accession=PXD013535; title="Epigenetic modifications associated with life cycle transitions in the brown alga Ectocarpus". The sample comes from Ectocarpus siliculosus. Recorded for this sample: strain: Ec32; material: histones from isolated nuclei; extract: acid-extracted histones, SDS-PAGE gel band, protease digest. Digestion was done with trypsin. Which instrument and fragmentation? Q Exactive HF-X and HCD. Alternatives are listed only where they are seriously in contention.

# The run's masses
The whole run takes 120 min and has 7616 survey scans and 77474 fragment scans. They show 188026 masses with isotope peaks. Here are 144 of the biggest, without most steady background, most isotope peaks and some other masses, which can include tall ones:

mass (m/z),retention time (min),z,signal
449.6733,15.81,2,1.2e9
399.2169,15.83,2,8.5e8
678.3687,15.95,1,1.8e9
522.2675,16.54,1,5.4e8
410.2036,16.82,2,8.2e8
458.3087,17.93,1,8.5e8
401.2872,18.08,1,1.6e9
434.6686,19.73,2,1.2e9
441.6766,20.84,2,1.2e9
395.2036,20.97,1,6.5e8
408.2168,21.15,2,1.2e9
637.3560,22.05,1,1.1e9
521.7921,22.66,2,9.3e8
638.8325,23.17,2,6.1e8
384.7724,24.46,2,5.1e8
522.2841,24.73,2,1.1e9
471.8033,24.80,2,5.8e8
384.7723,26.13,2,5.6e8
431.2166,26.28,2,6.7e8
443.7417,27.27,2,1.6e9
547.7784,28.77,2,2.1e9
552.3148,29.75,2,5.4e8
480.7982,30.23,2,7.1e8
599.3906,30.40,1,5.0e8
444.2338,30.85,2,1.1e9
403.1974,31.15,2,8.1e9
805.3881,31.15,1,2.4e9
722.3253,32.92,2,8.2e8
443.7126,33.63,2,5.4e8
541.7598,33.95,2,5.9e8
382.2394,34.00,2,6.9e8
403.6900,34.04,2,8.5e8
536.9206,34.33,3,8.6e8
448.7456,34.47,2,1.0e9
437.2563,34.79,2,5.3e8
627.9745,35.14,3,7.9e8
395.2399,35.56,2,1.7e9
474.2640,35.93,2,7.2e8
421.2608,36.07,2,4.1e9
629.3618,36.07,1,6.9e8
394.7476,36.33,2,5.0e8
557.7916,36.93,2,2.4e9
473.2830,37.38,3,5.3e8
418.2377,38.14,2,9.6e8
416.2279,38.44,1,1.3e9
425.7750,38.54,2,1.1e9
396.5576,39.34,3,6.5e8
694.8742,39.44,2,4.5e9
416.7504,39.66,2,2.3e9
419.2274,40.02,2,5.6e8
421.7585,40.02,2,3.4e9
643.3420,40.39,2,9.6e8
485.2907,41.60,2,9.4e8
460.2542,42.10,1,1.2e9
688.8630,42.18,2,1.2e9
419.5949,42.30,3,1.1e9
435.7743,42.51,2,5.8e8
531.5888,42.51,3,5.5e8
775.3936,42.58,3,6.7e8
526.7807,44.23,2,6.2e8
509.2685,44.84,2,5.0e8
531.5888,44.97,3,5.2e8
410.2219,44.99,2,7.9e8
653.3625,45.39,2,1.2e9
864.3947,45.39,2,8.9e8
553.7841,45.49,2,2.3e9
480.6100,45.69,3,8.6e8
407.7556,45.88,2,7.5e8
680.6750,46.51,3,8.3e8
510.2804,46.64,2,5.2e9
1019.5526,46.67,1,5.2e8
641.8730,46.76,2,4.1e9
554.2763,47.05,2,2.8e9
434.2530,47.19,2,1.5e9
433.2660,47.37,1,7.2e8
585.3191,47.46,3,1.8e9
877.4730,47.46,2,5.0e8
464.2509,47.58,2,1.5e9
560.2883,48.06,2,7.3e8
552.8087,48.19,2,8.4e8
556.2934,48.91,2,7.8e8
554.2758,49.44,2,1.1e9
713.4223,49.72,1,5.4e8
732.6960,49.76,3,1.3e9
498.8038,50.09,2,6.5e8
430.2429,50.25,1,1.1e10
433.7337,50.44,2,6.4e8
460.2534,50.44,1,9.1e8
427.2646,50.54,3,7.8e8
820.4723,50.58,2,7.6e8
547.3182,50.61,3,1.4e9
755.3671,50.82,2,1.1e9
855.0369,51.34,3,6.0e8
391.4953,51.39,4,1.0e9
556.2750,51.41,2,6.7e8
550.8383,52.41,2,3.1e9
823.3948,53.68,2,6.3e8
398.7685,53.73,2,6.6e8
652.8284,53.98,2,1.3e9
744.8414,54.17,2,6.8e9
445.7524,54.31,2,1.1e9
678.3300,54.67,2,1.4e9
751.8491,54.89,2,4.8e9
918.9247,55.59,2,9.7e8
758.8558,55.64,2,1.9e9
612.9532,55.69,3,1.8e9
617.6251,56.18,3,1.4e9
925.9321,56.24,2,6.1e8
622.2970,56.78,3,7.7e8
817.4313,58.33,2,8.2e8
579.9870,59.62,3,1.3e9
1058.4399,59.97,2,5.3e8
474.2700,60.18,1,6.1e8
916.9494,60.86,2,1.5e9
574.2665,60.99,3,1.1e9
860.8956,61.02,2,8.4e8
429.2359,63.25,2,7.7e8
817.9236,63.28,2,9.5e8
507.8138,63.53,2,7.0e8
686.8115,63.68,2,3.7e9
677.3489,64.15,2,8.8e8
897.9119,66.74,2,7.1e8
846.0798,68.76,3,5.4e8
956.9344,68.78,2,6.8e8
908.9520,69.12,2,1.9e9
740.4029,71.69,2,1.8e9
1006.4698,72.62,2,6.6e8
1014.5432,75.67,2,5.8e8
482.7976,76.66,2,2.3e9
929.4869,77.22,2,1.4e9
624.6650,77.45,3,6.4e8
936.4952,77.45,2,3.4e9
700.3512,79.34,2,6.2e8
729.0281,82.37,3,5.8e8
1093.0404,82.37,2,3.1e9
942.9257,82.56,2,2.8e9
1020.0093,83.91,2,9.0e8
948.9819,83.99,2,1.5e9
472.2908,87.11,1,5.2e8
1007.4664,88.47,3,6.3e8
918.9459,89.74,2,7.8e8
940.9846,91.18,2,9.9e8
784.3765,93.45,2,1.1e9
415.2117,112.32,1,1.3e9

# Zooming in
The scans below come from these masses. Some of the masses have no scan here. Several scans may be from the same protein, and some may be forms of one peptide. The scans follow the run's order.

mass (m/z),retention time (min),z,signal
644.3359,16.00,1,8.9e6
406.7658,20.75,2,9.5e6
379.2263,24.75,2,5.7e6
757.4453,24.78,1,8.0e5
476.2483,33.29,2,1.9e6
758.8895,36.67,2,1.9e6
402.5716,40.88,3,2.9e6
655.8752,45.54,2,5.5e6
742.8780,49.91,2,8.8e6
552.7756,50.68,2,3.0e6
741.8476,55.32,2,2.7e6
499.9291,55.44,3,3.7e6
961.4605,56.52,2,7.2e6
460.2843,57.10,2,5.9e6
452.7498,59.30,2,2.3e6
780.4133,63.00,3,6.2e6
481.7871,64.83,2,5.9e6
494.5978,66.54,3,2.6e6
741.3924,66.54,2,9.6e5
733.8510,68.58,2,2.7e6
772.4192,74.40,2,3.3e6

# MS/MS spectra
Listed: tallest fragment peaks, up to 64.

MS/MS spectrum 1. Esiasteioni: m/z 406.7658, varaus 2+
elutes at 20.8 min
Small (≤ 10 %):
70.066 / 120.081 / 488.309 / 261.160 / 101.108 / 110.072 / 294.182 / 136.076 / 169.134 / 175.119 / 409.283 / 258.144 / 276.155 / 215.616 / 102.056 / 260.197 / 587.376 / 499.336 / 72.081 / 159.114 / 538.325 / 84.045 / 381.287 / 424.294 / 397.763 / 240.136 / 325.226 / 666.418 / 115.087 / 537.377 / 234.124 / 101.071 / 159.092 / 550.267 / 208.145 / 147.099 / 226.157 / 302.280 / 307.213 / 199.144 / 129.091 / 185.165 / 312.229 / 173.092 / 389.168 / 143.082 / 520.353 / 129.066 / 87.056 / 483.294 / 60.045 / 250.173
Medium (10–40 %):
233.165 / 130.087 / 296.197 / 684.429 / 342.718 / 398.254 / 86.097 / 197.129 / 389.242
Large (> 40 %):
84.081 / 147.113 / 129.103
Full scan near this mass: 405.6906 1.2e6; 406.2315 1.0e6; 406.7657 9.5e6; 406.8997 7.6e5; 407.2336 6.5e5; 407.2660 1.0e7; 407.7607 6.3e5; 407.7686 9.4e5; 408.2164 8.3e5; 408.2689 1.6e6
Call: KPVVIEK
Assignment confidence: confident, 99%
Other contenders: -
Fragment assignments: 147.113 y1 +K, 276.155 y2 +E, 389.242 y3 +I, 488.309 y4 +V, 587.376 y5 +V, 684.429 y6 +P, 342.718 y6^2+, 226.157 b2 +KP, 325.226 b3 +V, 424.294 b4 +V, 537.377 b5 +I, 666.418 b6 +E, 129.103 y1-18, 130.087 y1-17, 258.144 y2-18, 208.145 b2-18, 307.213 b3-18, 520.353 b5-17, 101.108 a1, 397.763 parent-18^2+, 398.254 parent-17^2+, 296.197 int(PVV), 312.229 int(VVI), 409.283 int(PVVI), 538.325 int(PVVIE), 70.066 immonium P, 72.081 immonium V, 84.045 immonium E-18, 84.081 immonium K-17, 86.097 immonium L/I, 102.056 immonium E

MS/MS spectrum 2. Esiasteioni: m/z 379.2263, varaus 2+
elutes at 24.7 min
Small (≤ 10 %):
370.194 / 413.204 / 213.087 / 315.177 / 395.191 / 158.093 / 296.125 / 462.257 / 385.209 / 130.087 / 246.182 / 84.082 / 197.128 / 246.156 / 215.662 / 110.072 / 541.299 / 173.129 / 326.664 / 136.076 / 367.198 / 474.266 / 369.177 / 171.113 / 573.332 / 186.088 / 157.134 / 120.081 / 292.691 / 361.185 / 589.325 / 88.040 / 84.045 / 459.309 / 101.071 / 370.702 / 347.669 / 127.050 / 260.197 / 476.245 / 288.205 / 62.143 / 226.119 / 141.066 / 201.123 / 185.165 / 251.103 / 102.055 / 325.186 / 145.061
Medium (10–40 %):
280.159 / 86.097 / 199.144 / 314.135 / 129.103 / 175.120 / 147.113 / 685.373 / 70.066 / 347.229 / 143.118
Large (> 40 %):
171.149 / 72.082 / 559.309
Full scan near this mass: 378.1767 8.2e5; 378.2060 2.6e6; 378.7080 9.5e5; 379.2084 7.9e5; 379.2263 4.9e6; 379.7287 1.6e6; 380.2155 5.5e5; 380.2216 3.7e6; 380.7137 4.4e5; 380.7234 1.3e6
Call: VVPDTVK
Assignment confidence: confident, 99%
Other contenders: -
Fragment assignments: 147.113 y1 +K, 246.182 y2 +V, 347.229 y3 +T, 462.257 y4 +D, 559.309 y5 +P, 280.159 y5^2+, 199.144 b2 +VV, 129.103 y1-18, 130.087 y1-17, 541.299 y5-18, 171.149 a2, 173.129 int(TV-28), 197.128 int(VP), 201.123 int(TV), 213.087 int(PD), 296.125 int(PDT-18), 314.135 int(PDT), 413.204 int(VPDT), 70.066 immonium P, 72.082 immonium V, 84.082 immonium K-17, 88.040 immonium D

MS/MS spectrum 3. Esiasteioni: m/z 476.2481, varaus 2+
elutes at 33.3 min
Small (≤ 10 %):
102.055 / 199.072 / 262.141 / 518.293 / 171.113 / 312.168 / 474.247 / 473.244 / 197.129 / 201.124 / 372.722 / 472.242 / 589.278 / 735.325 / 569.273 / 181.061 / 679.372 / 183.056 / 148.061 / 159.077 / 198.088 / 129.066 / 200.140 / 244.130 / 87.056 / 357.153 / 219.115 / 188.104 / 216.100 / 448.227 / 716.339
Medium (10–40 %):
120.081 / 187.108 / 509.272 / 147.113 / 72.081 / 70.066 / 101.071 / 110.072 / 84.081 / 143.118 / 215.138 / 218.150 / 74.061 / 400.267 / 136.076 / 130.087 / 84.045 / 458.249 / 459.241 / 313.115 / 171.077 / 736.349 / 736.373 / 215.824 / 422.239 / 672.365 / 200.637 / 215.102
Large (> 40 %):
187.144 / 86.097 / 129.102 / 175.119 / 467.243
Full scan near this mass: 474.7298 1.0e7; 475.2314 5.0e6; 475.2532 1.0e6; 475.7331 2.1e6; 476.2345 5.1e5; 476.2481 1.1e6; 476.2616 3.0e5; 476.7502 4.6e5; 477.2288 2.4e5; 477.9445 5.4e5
Call: QSGGLSGFAK
Assignment confidence: confident, 99%
Other contenders: -
Fragment assignments: 147.113 y1 +K, 218.150 y2 +A, 422.239 y4 +GF, 509.272 y5 +S, 679.372 y7 +GL, 216.100 b2 +QS, 129.102 y1-18, 130.087 y1-17, 200.140 y2-18, 201.124 y2-17, 198.088 b2-18, 199.072 b2-17, 313.115 b4-17, 569.273 b7-18, 716.339 b8-18, 101.071 a1, 188.104 a2, 467.243 parent-18^2+, 84.045 immonium Q-17, 84.081 immonium K-17, 86.097 immonium L/I, 120.081 immonium F

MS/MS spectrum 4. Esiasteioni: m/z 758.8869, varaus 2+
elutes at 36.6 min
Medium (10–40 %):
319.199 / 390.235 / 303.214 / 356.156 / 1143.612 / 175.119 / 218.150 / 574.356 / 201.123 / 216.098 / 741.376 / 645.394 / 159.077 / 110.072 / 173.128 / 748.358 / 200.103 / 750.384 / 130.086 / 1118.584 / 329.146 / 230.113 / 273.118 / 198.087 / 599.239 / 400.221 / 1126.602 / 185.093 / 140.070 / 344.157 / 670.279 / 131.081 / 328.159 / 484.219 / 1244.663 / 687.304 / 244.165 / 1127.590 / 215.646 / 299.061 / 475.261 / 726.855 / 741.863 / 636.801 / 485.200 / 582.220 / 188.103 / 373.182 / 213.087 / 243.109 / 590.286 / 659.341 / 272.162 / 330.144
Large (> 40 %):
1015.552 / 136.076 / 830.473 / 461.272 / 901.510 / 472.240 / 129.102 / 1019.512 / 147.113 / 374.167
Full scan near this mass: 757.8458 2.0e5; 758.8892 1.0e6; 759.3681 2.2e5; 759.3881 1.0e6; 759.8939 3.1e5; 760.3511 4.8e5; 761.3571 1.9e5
Call: ASNTQNAANAIAATAK
Assignment confidence: confident, 99%
Other contenders: -
Fragment assignments: 147.113 y1 +K, 218.150 y2 +A, 319.199 y3 +T, 390.235 y4 +A, 461.272 y5 +A, 574.356 y6 +I, 645.394 y7 +A, 830.473 y9 +AN, 901.510 y10 +A, 1015.552 y11 +N, 1143.612 y12 +Q, 1244.663 y13 +T, 159.077 b2 +AS, 273.118 b3 +N, 374.167 b4 +T, 687.304 b7 +QNA, 129.102 y1-18, 130.086 y1-17, 201.123 y2-17, 356.156 b4-18, 484.219 b5-18, 485.200 b5-17, 599.239 b6-17, 670.279 b7-17, 131.081 a2, 188.103 int(NT-28), 198.087 int(NT-18), 216.098 int(NT), 230.113 int(TQ), 243.109 int(QN), 328.159 int(AANA), 344.157 int(NTQ)

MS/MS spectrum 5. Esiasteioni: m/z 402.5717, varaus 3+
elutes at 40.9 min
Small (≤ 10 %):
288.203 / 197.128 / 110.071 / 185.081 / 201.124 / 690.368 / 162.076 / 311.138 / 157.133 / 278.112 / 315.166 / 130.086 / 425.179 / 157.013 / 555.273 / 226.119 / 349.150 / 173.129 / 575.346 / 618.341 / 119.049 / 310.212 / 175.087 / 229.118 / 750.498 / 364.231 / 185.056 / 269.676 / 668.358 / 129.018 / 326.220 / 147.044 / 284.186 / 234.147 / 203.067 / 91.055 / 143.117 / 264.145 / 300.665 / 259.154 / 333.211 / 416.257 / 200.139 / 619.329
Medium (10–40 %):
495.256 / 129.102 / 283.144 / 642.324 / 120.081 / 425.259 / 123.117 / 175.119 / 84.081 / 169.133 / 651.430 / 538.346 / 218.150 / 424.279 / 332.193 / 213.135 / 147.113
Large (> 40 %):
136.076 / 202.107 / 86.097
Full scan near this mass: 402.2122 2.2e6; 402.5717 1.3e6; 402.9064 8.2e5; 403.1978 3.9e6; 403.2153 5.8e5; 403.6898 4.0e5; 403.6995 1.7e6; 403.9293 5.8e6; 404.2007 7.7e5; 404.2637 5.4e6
Call: DDKPVLLHIR
Assignment confidence: confident, 99%
Other contenders: -
Fragment assignments: 175.119 y1 +R, 288.203 y2 +I, 425.259 y3 +H, 213.135 y3^2+, 538.346 y4 +L, 269.676 y4^2+, 651.430 y5 +L, 326.220 y5^2+, 750.498 y6 +V, 424.279 y7^2+ +P, 364.231 y9^3+ +DK, 555.273 b5, 668.358 b6 +L, 203.067 a2, 310.212 int(PVL), 84.081 immonium K-17, 86.097 immonium L/I, 110.071 immonium H

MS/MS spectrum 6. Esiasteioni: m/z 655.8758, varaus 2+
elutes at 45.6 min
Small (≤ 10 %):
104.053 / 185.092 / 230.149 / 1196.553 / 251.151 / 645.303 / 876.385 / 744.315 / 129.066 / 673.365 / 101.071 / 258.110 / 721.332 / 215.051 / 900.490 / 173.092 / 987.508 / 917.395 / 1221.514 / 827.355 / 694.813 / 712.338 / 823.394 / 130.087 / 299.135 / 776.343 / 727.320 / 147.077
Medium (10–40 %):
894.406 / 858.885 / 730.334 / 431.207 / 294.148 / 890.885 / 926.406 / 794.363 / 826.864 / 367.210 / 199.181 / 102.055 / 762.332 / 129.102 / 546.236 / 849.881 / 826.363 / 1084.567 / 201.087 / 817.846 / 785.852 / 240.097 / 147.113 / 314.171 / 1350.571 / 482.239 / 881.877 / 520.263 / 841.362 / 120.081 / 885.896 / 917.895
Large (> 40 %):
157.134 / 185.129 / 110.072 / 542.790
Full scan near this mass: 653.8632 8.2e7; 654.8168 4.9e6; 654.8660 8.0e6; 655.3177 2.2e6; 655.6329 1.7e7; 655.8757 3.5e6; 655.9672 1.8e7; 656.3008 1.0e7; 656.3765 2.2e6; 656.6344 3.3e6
Call: LLPSNIQNVNAK
Assignment confidence: probable, 90%
Other contenders: -
Fragment assignments: 147.113 y1 +K, 673.365 y6, 900.490 y8 +NI, 987.508 y9 +S, 1084.567 y10 +P, 542.790 y10^2+, 129.102 y1-18, 130.087 y1-17, 199.181 a2, 101.071 immonium Q
Looks chimeric with: LAEQAERFDEMVDHM[+15.9949]K (3+), giving 185.129 b2, 294.148 y2, 314.171 b3, 431.207 y3, 546.236 y4, 645.303 y5, 776.343 y6

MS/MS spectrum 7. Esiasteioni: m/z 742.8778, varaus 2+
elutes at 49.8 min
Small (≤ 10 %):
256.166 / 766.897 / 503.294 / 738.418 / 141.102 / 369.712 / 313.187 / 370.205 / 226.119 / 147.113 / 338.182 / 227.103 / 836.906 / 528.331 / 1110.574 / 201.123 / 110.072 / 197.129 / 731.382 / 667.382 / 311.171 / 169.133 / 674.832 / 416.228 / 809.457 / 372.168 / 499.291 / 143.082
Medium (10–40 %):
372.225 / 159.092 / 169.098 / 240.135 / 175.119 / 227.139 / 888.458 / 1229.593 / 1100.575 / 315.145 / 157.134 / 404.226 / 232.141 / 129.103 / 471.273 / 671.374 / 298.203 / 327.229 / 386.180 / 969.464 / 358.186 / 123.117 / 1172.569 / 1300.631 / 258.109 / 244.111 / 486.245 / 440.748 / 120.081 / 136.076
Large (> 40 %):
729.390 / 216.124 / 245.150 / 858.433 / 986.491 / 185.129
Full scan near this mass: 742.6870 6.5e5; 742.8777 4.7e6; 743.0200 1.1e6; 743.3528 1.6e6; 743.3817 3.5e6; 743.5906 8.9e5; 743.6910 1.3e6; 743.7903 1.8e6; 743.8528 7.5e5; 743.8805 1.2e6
Call: IAAGWQEPEVTQR
Assignment confidence: confident, 99%
Other contenders: -
Fragment assignments: 175.119 y1 +R, 404.226 y3 +TQ, 503.294 y4 +V, 729.390 y6 +PE, 858.433 y7 +E, 986.491 y8 +Q, 1172.569 y9 +W, 1229.593 y10 +G, 1300.631 y11 +A, 185.129 b2 +IA, 256.166 b3 +A, 313.187 b4 +G, 969.464 y8-17, 157.134 a2, 315.145 int(AGW), 372.168 int(GWQ), 386.180 int(AAGW), 159.092 immonium W

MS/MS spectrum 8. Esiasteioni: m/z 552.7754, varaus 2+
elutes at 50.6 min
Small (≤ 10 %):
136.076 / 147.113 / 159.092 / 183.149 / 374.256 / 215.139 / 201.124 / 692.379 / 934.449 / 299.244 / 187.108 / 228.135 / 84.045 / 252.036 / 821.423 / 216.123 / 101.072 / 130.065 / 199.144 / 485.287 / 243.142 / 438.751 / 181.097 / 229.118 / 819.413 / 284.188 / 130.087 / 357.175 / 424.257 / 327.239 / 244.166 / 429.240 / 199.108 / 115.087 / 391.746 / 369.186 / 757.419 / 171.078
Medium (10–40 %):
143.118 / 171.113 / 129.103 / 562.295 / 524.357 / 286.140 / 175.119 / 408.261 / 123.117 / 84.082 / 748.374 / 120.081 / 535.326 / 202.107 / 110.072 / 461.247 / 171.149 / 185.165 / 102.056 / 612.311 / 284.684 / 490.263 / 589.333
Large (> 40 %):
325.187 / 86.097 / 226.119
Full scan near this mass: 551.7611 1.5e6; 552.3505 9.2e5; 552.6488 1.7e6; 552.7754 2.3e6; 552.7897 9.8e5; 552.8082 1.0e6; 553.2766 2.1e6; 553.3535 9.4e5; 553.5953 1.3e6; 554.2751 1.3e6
Call: GLDAWTSAAGR
Assignment confidence: confident, 99%
Other contenders: -
Fragment assignments: 175.119 y1 +R, 461.247 y5, 562.295 y6 +T, 748.374 y7 +W, 819.413 y8 +A, 171.113 b2 +GL, 286.140 b3 +D, 357.175 b4 +A, 143.118 a2, 86.097 immonium L/I, 159.092 immonium W

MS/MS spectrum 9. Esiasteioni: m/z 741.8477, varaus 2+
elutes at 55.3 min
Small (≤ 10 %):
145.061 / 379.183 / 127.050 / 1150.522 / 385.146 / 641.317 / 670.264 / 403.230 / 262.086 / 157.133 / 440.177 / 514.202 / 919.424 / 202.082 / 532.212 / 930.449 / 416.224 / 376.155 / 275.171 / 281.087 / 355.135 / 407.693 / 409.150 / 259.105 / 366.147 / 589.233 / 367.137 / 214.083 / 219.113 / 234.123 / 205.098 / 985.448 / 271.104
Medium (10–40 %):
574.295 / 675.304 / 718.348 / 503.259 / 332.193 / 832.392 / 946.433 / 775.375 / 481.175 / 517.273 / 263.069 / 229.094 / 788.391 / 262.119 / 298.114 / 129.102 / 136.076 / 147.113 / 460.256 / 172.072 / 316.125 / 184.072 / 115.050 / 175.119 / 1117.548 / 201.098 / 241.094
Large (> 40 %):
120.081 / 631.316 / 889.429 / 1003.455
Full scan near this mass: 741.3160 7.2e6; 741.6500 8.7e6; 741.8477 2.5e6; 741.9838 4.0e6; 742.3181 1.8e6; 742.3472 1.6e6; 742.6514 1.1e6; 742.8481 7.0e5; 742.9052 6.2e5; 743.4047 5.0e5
Call: AFM[+15.9949]DITIGDSPSGR
Assignment confidence: confident, 99%
Other contenders: -
Fragment assignments: 175.119 y1 +R, 416.224 y4 +PSG, 503.259 y5 +S, 675.304 y7 +GD, 788.391 y8 +I, 889.429 y9 +T, 1117.548 y11 +DI, 219.113 b2 +AF, 366.147 b3 +M[+15.9949], 481.175 b4 +D, 201.098 b2-18, 376.155 int(M[+15.9949]DI), 120.081 immonium F
Looks chimeric with: GGGGSSFGGM[+15.9949]FNFGGGGGSGGGGAGGAK (3+), giving 115.050 b2, 147.113 y1, 172.072 b3, 229.094 b4, 275.171 y3, 316.125 b5, 332.193 y4, 403.230 y5, 517.273 y7, 574.295 y8, 631.316 y9, 718.348 y10, 832.392 y12, 946.433 y14, 1003.455 y15, 1150.522 y16

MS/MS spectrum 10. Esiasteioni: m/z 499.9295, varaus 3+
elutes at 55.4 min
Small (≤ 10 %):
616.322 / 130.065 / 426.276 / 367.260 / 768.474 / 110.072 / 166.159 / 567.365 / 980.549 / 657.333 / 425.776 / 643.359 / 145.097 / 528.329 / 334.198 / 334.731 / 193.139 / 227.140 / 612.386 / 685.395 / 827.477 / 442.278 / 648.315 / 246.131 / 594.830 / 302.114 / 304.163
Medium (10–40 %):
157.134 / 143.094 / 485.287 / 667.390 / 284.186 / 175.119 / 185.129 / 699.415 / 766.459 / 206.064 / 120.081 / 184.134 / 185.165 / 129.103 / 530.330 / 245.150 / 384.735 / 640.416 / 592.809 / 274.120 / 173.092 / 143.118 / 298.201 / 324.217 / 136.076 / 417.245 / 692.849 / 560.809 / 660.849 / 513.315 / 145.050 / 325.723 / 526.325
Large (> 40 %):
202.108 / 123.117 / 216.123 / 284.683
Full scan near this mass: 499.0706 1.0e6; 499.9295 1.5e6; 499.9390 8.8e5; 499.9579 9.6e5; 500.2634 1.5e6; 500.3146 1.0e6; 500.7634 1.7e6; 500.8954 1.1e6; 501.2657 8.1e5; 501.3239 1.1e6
Call: IAEGM[+15.9949]DVVHLIER
Assignment confidence: confident, 99%
Other contenders: -
Fragment assignments: 175.119 y1 +R, 304.163 y2 +E, 417.245 y3 +I, 530.330 y4 +L, 667.390 y5 +H, 334.198 y5^2+, 766.459 y6 +V, 980.549 y8 +DV, 592.809 y10^2+ +GM[+15.9949], 657.333 y11^2+ +E, 692.849 y12^2+ +A, 185.129 b2 +IA, 560.809 y10-64^2+, 660.849 y12-64^2+, 157.134 a2, 110.072 immonium H

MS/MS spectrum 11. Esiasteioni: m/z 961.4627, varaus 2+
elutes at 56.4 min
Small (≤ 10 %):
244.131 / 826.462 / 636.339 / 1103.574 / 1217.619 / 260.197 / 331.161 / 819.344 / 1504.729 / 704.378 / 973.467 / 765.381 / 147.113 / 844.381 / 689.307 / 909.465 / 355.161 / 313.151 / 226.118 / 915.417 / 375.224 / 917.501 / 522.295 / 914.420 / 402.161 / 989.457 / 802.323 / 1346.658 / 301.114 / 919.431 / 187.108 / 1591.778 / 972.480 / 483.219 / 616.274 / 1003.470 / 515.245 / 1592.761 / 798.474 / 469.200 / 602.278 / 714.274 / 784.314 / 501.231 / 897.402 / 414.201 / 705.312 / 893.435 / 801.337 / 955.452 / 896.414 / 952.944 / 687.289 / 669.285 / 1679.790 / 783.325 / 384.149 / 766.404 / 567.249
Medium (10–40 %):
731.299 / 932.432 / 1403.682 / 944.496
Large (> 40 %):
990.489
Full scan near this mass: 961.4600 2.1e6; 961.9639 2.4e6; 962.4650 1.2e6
Call: SGVSSTGENIPQENFDIK
Assignment confidence: confident, 99%
Other contenders: -
Fragment assignments: 147.113 y1 +K, 260.197 y2 +I, 375.224 y3 +D, 522.295 y4 +F, 636.339 y5 +N, 765.381 y6 +E, 893.435 y7 +Q, 990.489 y8 +P, 1103.574 y9 +I, 1217.619 y10 +N, 1346.658 y11 +E, 1403.682 y12 +G, 1504.729 y13 +T, 1591.778 y14 +S, 244.131 b3 +SGV, 331.161 b4 +S, 705.312 b8, 819.344 b9 +N, 932.432 b10 +I, 972.480 y8-18, 973.467 y8-17, 226.118 b3-18, 313.151 b4-18, 501.231 b6-18, 687.289 b8-18, 801.337 b9-18, 802.323 b9-17, 914.420 b10-18, 915.417 b10-17, 952.944 parent-17^2+, 187.108 int(VS), 301.114 int(GEN), 355.161 int(PQE), 402.161 int(TGEN), 414.201 int(GENI), 616.274 int(PQENF), 731.299 int(PQENFD)

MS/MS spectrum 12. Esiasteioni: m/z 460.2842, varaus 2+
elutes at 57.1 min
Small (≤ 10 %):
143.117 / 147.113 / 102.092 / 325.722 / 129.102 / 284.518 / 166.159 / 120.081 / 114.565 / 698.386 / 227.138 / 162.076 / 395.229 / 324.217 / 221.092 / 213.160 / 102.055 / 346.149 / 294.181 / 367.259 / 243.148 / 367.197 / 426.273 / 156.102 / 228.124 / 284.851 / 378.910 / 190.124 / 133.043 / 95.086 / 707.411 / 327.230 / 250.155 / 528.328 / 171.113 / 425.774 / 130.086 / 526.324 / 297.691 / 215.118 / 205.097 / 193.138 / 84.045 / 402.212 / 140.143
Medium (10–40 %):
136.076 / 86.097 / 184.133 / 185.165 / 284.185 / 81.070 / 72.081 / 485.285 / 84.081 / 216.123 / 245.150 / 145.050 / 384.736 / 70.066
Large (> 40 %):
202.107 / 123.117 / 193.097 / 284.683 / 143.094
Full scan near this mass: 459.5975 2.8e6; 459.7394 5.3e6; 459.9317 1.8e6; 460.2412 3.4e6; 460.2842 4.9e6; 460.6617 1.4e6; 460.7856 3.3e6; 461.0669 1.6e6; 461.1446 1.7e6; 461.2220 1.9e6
Call: LVINLYGK
Assignment confidence: probable, 85%
Other contenders: -
Fragment assignments: 147.113 y1 +K, 367.197 y3 +YG, 707.411 y6 +INL, 213.160 b2 +LV, 129.102 y1-18, 130.086 y1-17, 395.229 y7-17^2+, 185.165 a2, 72.081 immonium V, 84.081 immonium K-17, 86.097 immonium L/I, 136.076 immonium Y

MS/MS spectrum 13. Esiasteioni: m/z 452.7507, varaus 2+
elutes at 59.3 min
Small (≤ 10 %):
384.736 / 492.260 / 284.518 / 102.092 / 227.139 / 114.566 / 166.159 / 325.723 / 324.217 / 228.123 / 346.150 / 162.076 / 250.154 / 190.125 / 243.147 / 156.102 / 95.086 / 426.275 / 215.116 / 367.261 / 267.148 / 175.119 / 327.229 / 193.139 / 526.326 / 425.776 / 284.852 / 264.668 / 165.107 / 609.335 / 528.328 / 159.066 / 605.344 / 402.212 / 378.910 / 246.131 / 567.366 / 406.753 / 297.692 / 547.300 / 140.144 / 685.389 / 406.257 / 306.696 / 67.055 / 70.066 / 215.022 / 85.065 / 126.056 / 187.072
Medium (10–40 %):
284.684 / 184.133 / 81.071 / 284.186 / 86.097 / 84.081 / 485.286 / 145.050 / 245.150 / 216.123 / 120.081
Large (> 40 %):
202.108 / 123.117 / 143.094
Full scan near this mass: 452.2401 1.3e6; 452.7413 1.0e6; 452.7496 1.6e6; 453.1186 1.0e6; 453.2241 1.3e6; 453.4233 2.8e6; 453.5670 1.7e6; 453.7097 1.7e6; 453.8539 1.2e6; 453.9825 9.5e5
Call: EGLLSMVR
Assignment confidence: probable, 90%
Other contenders: -
Fragment assignments: 175.119 y1 +R, 492.260 y4 +SMV, 605.344 y5 +L, 187.072 b2 +EG, 86.097 immonium L/I

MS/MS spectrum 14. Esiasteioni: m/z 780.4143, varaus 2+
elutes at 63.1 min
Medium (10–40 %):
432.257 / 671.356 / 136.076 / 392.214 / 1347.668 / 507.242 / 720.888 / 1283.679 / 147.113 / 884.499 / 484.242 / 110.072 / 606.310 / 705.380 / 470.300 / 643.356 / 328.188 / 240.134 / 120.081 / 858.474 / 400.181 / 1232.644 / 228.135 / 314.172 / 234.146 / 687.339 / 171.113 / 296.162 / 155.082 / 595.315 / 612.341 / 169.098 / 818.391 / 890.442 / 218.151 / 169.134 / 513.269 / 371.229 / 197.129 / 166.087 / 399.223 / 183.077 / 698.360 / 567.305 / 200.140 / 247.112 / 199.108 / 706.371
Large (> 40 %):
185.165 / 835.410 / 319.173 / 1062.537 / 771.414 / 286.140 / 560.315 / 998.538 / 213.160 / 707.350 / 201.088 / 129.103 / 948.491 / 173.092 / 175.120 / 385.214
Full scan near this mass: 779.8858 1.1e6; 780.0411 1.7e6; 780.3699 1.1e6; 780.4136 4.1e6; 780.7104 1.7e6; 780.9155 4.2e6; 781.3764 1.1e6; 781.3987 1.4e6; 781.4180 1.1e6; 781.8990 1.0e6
Call: VLDGLNIQM[+15.9949]GAIGSR
Assignment confidence: confident, 99%
Other contenders: -
Fragment assignments: 175.120 y1 +R, 319.173 y3 +GS, 432.257 y4 +I, 560.315 y6 +GA, 707.350 y7 +M[+15.9949], 835.410 y8 +Q, 948.491 y9 +I, 1062.537 y10 +N, 1232.644 y12 +GL, 1347.668 y13 +D, 213.160 b2 +VL, 328.188 b3 +D, 612.341 b6 +GLN, 643.356 y7-64, 818.391 y8-17, 884.499 y9-64, 998.538 y10-64, 1283.679 y13-64, 595.315 b6-17, 185.165 a2, 771.414 parent-18^2+, 171.113 int(GL), 200.140 int(LN-28), 228.135 int(LN), 286.140 int(LDG), 399.223 int(LDGL), 400.181 int(DGLN)
Looks chimeric with: EALM[+15.9949]TTVHAMTATQMVVDGTSK (3+), giving 147.113 y1, 201.088 b2, 234.146 y2, 314.172 b3, 392.214 y4, 507.242 y5, 606.310 y6, 705.380 y7

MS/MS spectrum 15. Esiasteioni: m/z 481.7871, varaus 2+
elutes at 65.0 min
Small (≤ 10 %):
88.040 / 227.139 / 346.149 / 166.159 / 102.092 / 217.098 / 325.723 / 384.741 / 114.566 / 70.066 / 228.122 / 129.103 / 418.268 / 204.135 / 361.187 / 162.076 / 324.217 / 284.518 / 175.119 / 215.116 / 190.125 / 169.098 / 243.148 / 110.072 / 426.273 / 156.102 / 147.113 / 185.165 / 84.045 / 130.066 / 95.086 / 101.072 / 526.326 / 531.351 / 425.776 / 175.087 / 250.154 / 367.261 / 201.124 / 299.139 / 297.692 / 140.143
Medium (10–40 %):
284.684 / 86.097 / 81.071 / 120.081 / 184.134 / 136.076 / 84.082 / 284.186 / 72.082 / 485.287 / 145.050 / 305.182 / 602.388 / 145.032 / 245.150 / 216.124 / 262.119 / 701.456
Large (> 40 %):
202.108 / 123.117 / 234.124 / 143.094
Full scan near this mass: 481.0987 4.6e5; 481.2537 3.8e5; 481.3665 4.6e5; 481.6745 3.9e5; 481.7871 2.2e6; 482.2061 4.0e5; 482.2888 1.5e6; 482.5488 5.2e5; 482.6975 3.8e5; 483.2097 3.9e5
Call: NFVALITGK
Assignment confidence: confident, 99%
Other contenders: -
Fragment assignments: 147.113 y1 +K, 204.135 y2 +G, 305.182 y3 +T, 418.268 y4 +I, 531.351 y5 +L, 602.388 y6 +A, 701.456 y7 +V, 262.119 b2 +NF, 361.187 b3 +V, 129.103 y1-18, 201.124 y4-17^2+, 234.124 a2, 72.082 immonium V, 84.082 immonium K-17, 86.097 immonium L/I, 120.081 immonium F

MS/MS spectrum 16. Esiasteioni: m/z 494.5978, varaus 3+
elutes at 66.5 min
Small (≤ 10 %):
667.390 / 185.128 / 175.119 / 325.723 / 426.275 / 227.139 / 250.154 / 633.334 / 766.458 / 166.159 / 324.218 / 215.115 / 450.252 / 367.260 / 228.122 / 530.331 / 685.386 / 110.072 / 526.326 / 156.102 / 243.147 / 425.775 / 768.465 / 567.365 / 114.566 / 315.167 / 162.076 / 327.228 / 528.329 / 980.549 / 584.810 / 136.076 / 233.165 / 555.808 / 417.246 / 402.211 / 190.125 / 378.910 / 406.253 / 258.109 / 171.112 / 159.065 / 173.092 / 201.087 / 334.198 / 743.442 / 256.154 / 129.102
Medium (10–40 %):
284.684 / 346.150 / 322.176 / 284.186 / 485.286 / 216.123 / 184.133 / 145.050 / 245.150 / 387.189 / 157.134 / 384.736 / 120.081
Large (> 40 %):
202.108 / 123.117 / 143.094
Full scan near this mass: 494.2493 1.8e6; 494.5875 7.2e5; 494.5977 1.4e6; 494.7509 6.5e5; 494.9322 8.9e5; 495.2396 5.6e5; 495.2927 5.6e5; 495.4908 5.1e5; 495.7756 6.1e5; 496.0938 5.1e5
Against scan 10, this peptide measures about 16.00 Da lighter. Shared peaks include scan 10's b2, y1, y3, y4, y5, y5^2+, y6 and y8. Moved by the same mass, divided by the ion's charge: that scan's y10^2+ to 584.810.
Call: IAEGMDVVHLIER
Assignment confidence: probable, 90%
Other contenders: -
Fragment assignments: 175.119 y1 +R, 417.246 y3 +IE, 530.331 y4 +L, 667.390 y5 +H, 334.198 y5^2+, 766.458 y6 +V, 980.549 y8 +DV, 584.810 y10^2+ +GM, 185.128 b2 +IA, 157.134 a2, 110.072 immonium H

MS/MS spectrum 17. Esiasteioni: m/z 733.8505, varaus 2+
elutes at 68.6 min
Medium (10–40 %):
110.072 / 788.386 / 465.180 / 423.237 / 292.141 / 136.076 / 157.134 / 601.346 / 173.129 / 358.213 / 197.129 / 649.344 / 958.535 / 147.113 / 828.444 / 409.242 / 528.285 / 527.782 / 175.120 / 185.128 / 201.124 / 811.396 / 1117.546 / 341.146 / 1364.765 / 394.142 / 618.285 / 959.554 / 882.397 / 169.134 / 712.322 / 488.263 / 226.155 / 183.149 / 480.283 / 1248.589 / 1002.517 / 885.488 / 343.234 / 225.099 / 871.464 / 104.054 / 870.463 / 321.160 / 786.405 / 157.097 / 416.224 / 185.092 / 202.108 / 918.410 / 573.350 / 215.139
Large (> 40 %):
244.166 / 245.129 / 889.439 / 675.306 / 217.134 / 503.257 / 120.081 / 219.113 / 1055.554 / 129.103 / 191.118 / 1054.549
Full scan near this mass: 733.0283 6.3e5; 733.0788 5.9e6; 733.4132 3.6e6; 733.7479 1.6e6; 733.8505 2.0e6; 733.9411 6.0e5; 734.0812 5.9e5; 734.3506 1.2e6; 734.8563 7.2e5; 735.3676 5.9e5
Against scan 9, this peptide measures about 15.99 Da lighter. Shared peaks include that scan's b2, y1, y4, y5, y7, y8, y9 and y11. Shifted by that mass: scan 9's b4 to 465.180.
Call: AFMDITIGDSPSGR
Assignment confidence: confident, 99%
Other contenders: -
Fragment assignments: 175.120 y1 +R, 416.224 y4 +PSG, 503.257 y5 +S, 618.285 y6 +D, 675.306 y7 +G, 788.386 y8 +I, 889.439 y9 +T, 1002.517 y10 +I, 1117.546 y11 +D, 1248.589 y12 +M, 219.113 b2 +AF, 465.180 b4 +MD, 191.118 a2, 394.142 int(FMD), 104.054 immonium M, 120.081 immonium F

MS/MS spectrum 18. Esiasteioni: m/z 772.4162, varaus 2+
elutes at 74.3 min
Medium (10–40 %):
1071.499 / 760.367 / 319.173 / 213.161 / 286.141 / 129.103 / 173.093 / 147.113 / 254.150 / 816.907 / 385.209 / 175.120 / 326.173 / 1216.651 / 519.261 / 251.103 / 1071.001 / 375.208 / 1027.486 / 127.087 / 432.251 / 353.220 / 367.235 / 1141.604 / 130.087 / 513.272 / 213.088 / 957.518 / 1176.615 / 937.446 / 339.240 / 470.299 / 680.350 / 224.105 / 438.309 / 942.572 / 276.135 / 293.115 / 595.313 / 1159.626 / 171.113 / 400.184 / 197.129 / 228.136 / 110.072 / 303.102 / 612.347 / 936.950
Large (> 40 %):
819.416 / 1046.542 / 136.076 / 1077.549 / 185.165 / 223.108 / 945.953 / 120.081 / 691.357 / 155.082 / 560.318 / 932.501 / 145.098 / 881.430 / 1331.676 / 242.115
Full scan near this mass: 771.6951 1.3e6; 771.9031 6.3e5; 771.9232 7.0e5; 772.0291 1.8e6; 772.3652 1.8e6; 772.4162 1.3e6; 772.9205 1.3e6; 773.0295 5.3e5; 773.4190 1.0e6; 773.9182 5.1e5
Compared with scan 14, the neutral mass is about 16.00 Da lighter. Shared peaks include scan 14's b2, y1, y3 and y6. Moved by the same mass: scan 14's y7 to 691.357, y8 to 819.416, y9 to 932.501, y10 to 1046.542, y12 to 1216.651.
Call: VLDGLNIQMGAIGSR
Assignment confidence: confident, 99%
Other contenders: -
Fragment assignments: 175.120 y1 +R, 319.173 y3 +GS, 560.318 y6 +GAI, 691.357 y7 +M, 819.416 y8 +Q, 932.501 y9 +I, 1046.542 y10 +N, 1159.626 y11 +L, 1216.651 y12 +G, 1331.676 y13 +D, 213.161 b2 +VL, 385.209 b4 +DG, 595.313 b6-17, 185.165 a2, 286.141 int(LDG), 400.184 int(DGLN)

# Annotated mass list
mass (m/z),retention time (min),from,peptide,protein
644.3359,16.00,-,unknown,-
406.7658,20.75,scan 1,KPVVIEK,Peptidyl-prolyl cis-trans isomerase (D7G0Y5)
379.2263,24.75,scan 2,VVPDTVK,Peptidyl-prolyl cis-trans isomerase (D7G0Y5)
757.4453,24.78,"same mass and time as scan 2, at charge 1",VVPDTVK,Peptidyl-prolyl cis-trans isomerase (D7G0Y5)
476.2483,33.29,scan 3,QSGGLSGFAK,DXS
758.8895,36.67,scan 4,ASNTQNAANAIAATAK,Sarcosine-dimethylglycine methyltransferase (D8LII1)
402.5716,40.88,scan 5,DDKPVLLHIR,DXS
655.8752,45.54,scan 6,LLPSNIQNVNAK,DXS
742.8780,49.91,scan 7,IAAGWQEPEVTQR,Peptidyl-prolyl cis-trans isomerase (D7G0Y5)
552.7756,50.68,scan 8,GLDAWTSAAGR,Sarcosine-dimethylglycine methyltransferase (D8LII1)
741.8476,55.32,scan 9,AFM[+15.9949]DITIGDSPSGR,Peptidyl-prolyl cis-trans isomerase (D7G0Y5)
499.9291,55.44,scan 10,IAEGM[+15.9949]DVVHLIER,Peptidyl-prolyl cis-trans isomerase (D7G0Y5)
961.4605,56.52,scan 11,SGVSSTGENIPQENFDIK,Peptidyl-prolyl cis-trans isomerase (D7G0Y5)
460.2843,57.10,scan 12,LVINLYGK,Peptidyl-prolyl cis-trans isomerase (D7G0Y5)
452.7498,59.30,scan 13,EGLLSMVR,Peptidyl-prolyl cis-trans isomerase (D7G0Y5)
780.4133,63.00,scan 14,VLDGLNIQM[+15.9949]GAIGSR,Peptidyl-prolyl cis-trans isomerase (D7G0Y5)
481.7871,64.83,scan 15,NFVALITGK,Peptidyl-prolyl cis-trans isomerase (D7G0Y5)
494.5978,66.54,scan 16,IAEGMDVVHLIER,Peptidyl-prolyl cis-trans isomerase (D7G0Y5)
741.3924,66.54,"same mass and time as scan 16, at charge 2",IAEGMDVVHLIER,Peptidyl-prolyl cis-trans isomerase (D7G0Y5)
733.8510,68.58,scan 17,AFMDITIGDSPSGR,Peptidyl-prolyl cis-trans isomerase (D7G0Y5)
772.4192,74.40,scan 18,VLDGLNIQMGAIGSR,Peptidyl-prolyl cis-trans isomerase (D7G0Y5)

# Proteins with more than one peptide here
- Scans 1, 2, 7, 9, 10, 11, 12, 13, 14, 15, 16, 17 and 18: 10 peptides of Peptidyl-prolyl cis-trans isomerase (Esi_0042_0094, D7G0Y5). These scans cover residues 88-138, 153-167, 171-188, 192-199, 230-242 and 254-260 of its 264 residues.
- Scans 3, 5 and 6: 3 peptides of 1-deoxy-D-xylulose-5-phosphate synthase (DXS, D7G8U2). These scans cover residues 182-191, 311-322 and 368-377 of its 795 residues.
- Scans 4 and 8: 2 peptides of Sarcosine-dimethylglycine methyltransferase (Esi_0022_0125, D8LII1). These scans cover residues 285-295 and 311-326 of its 691 residues.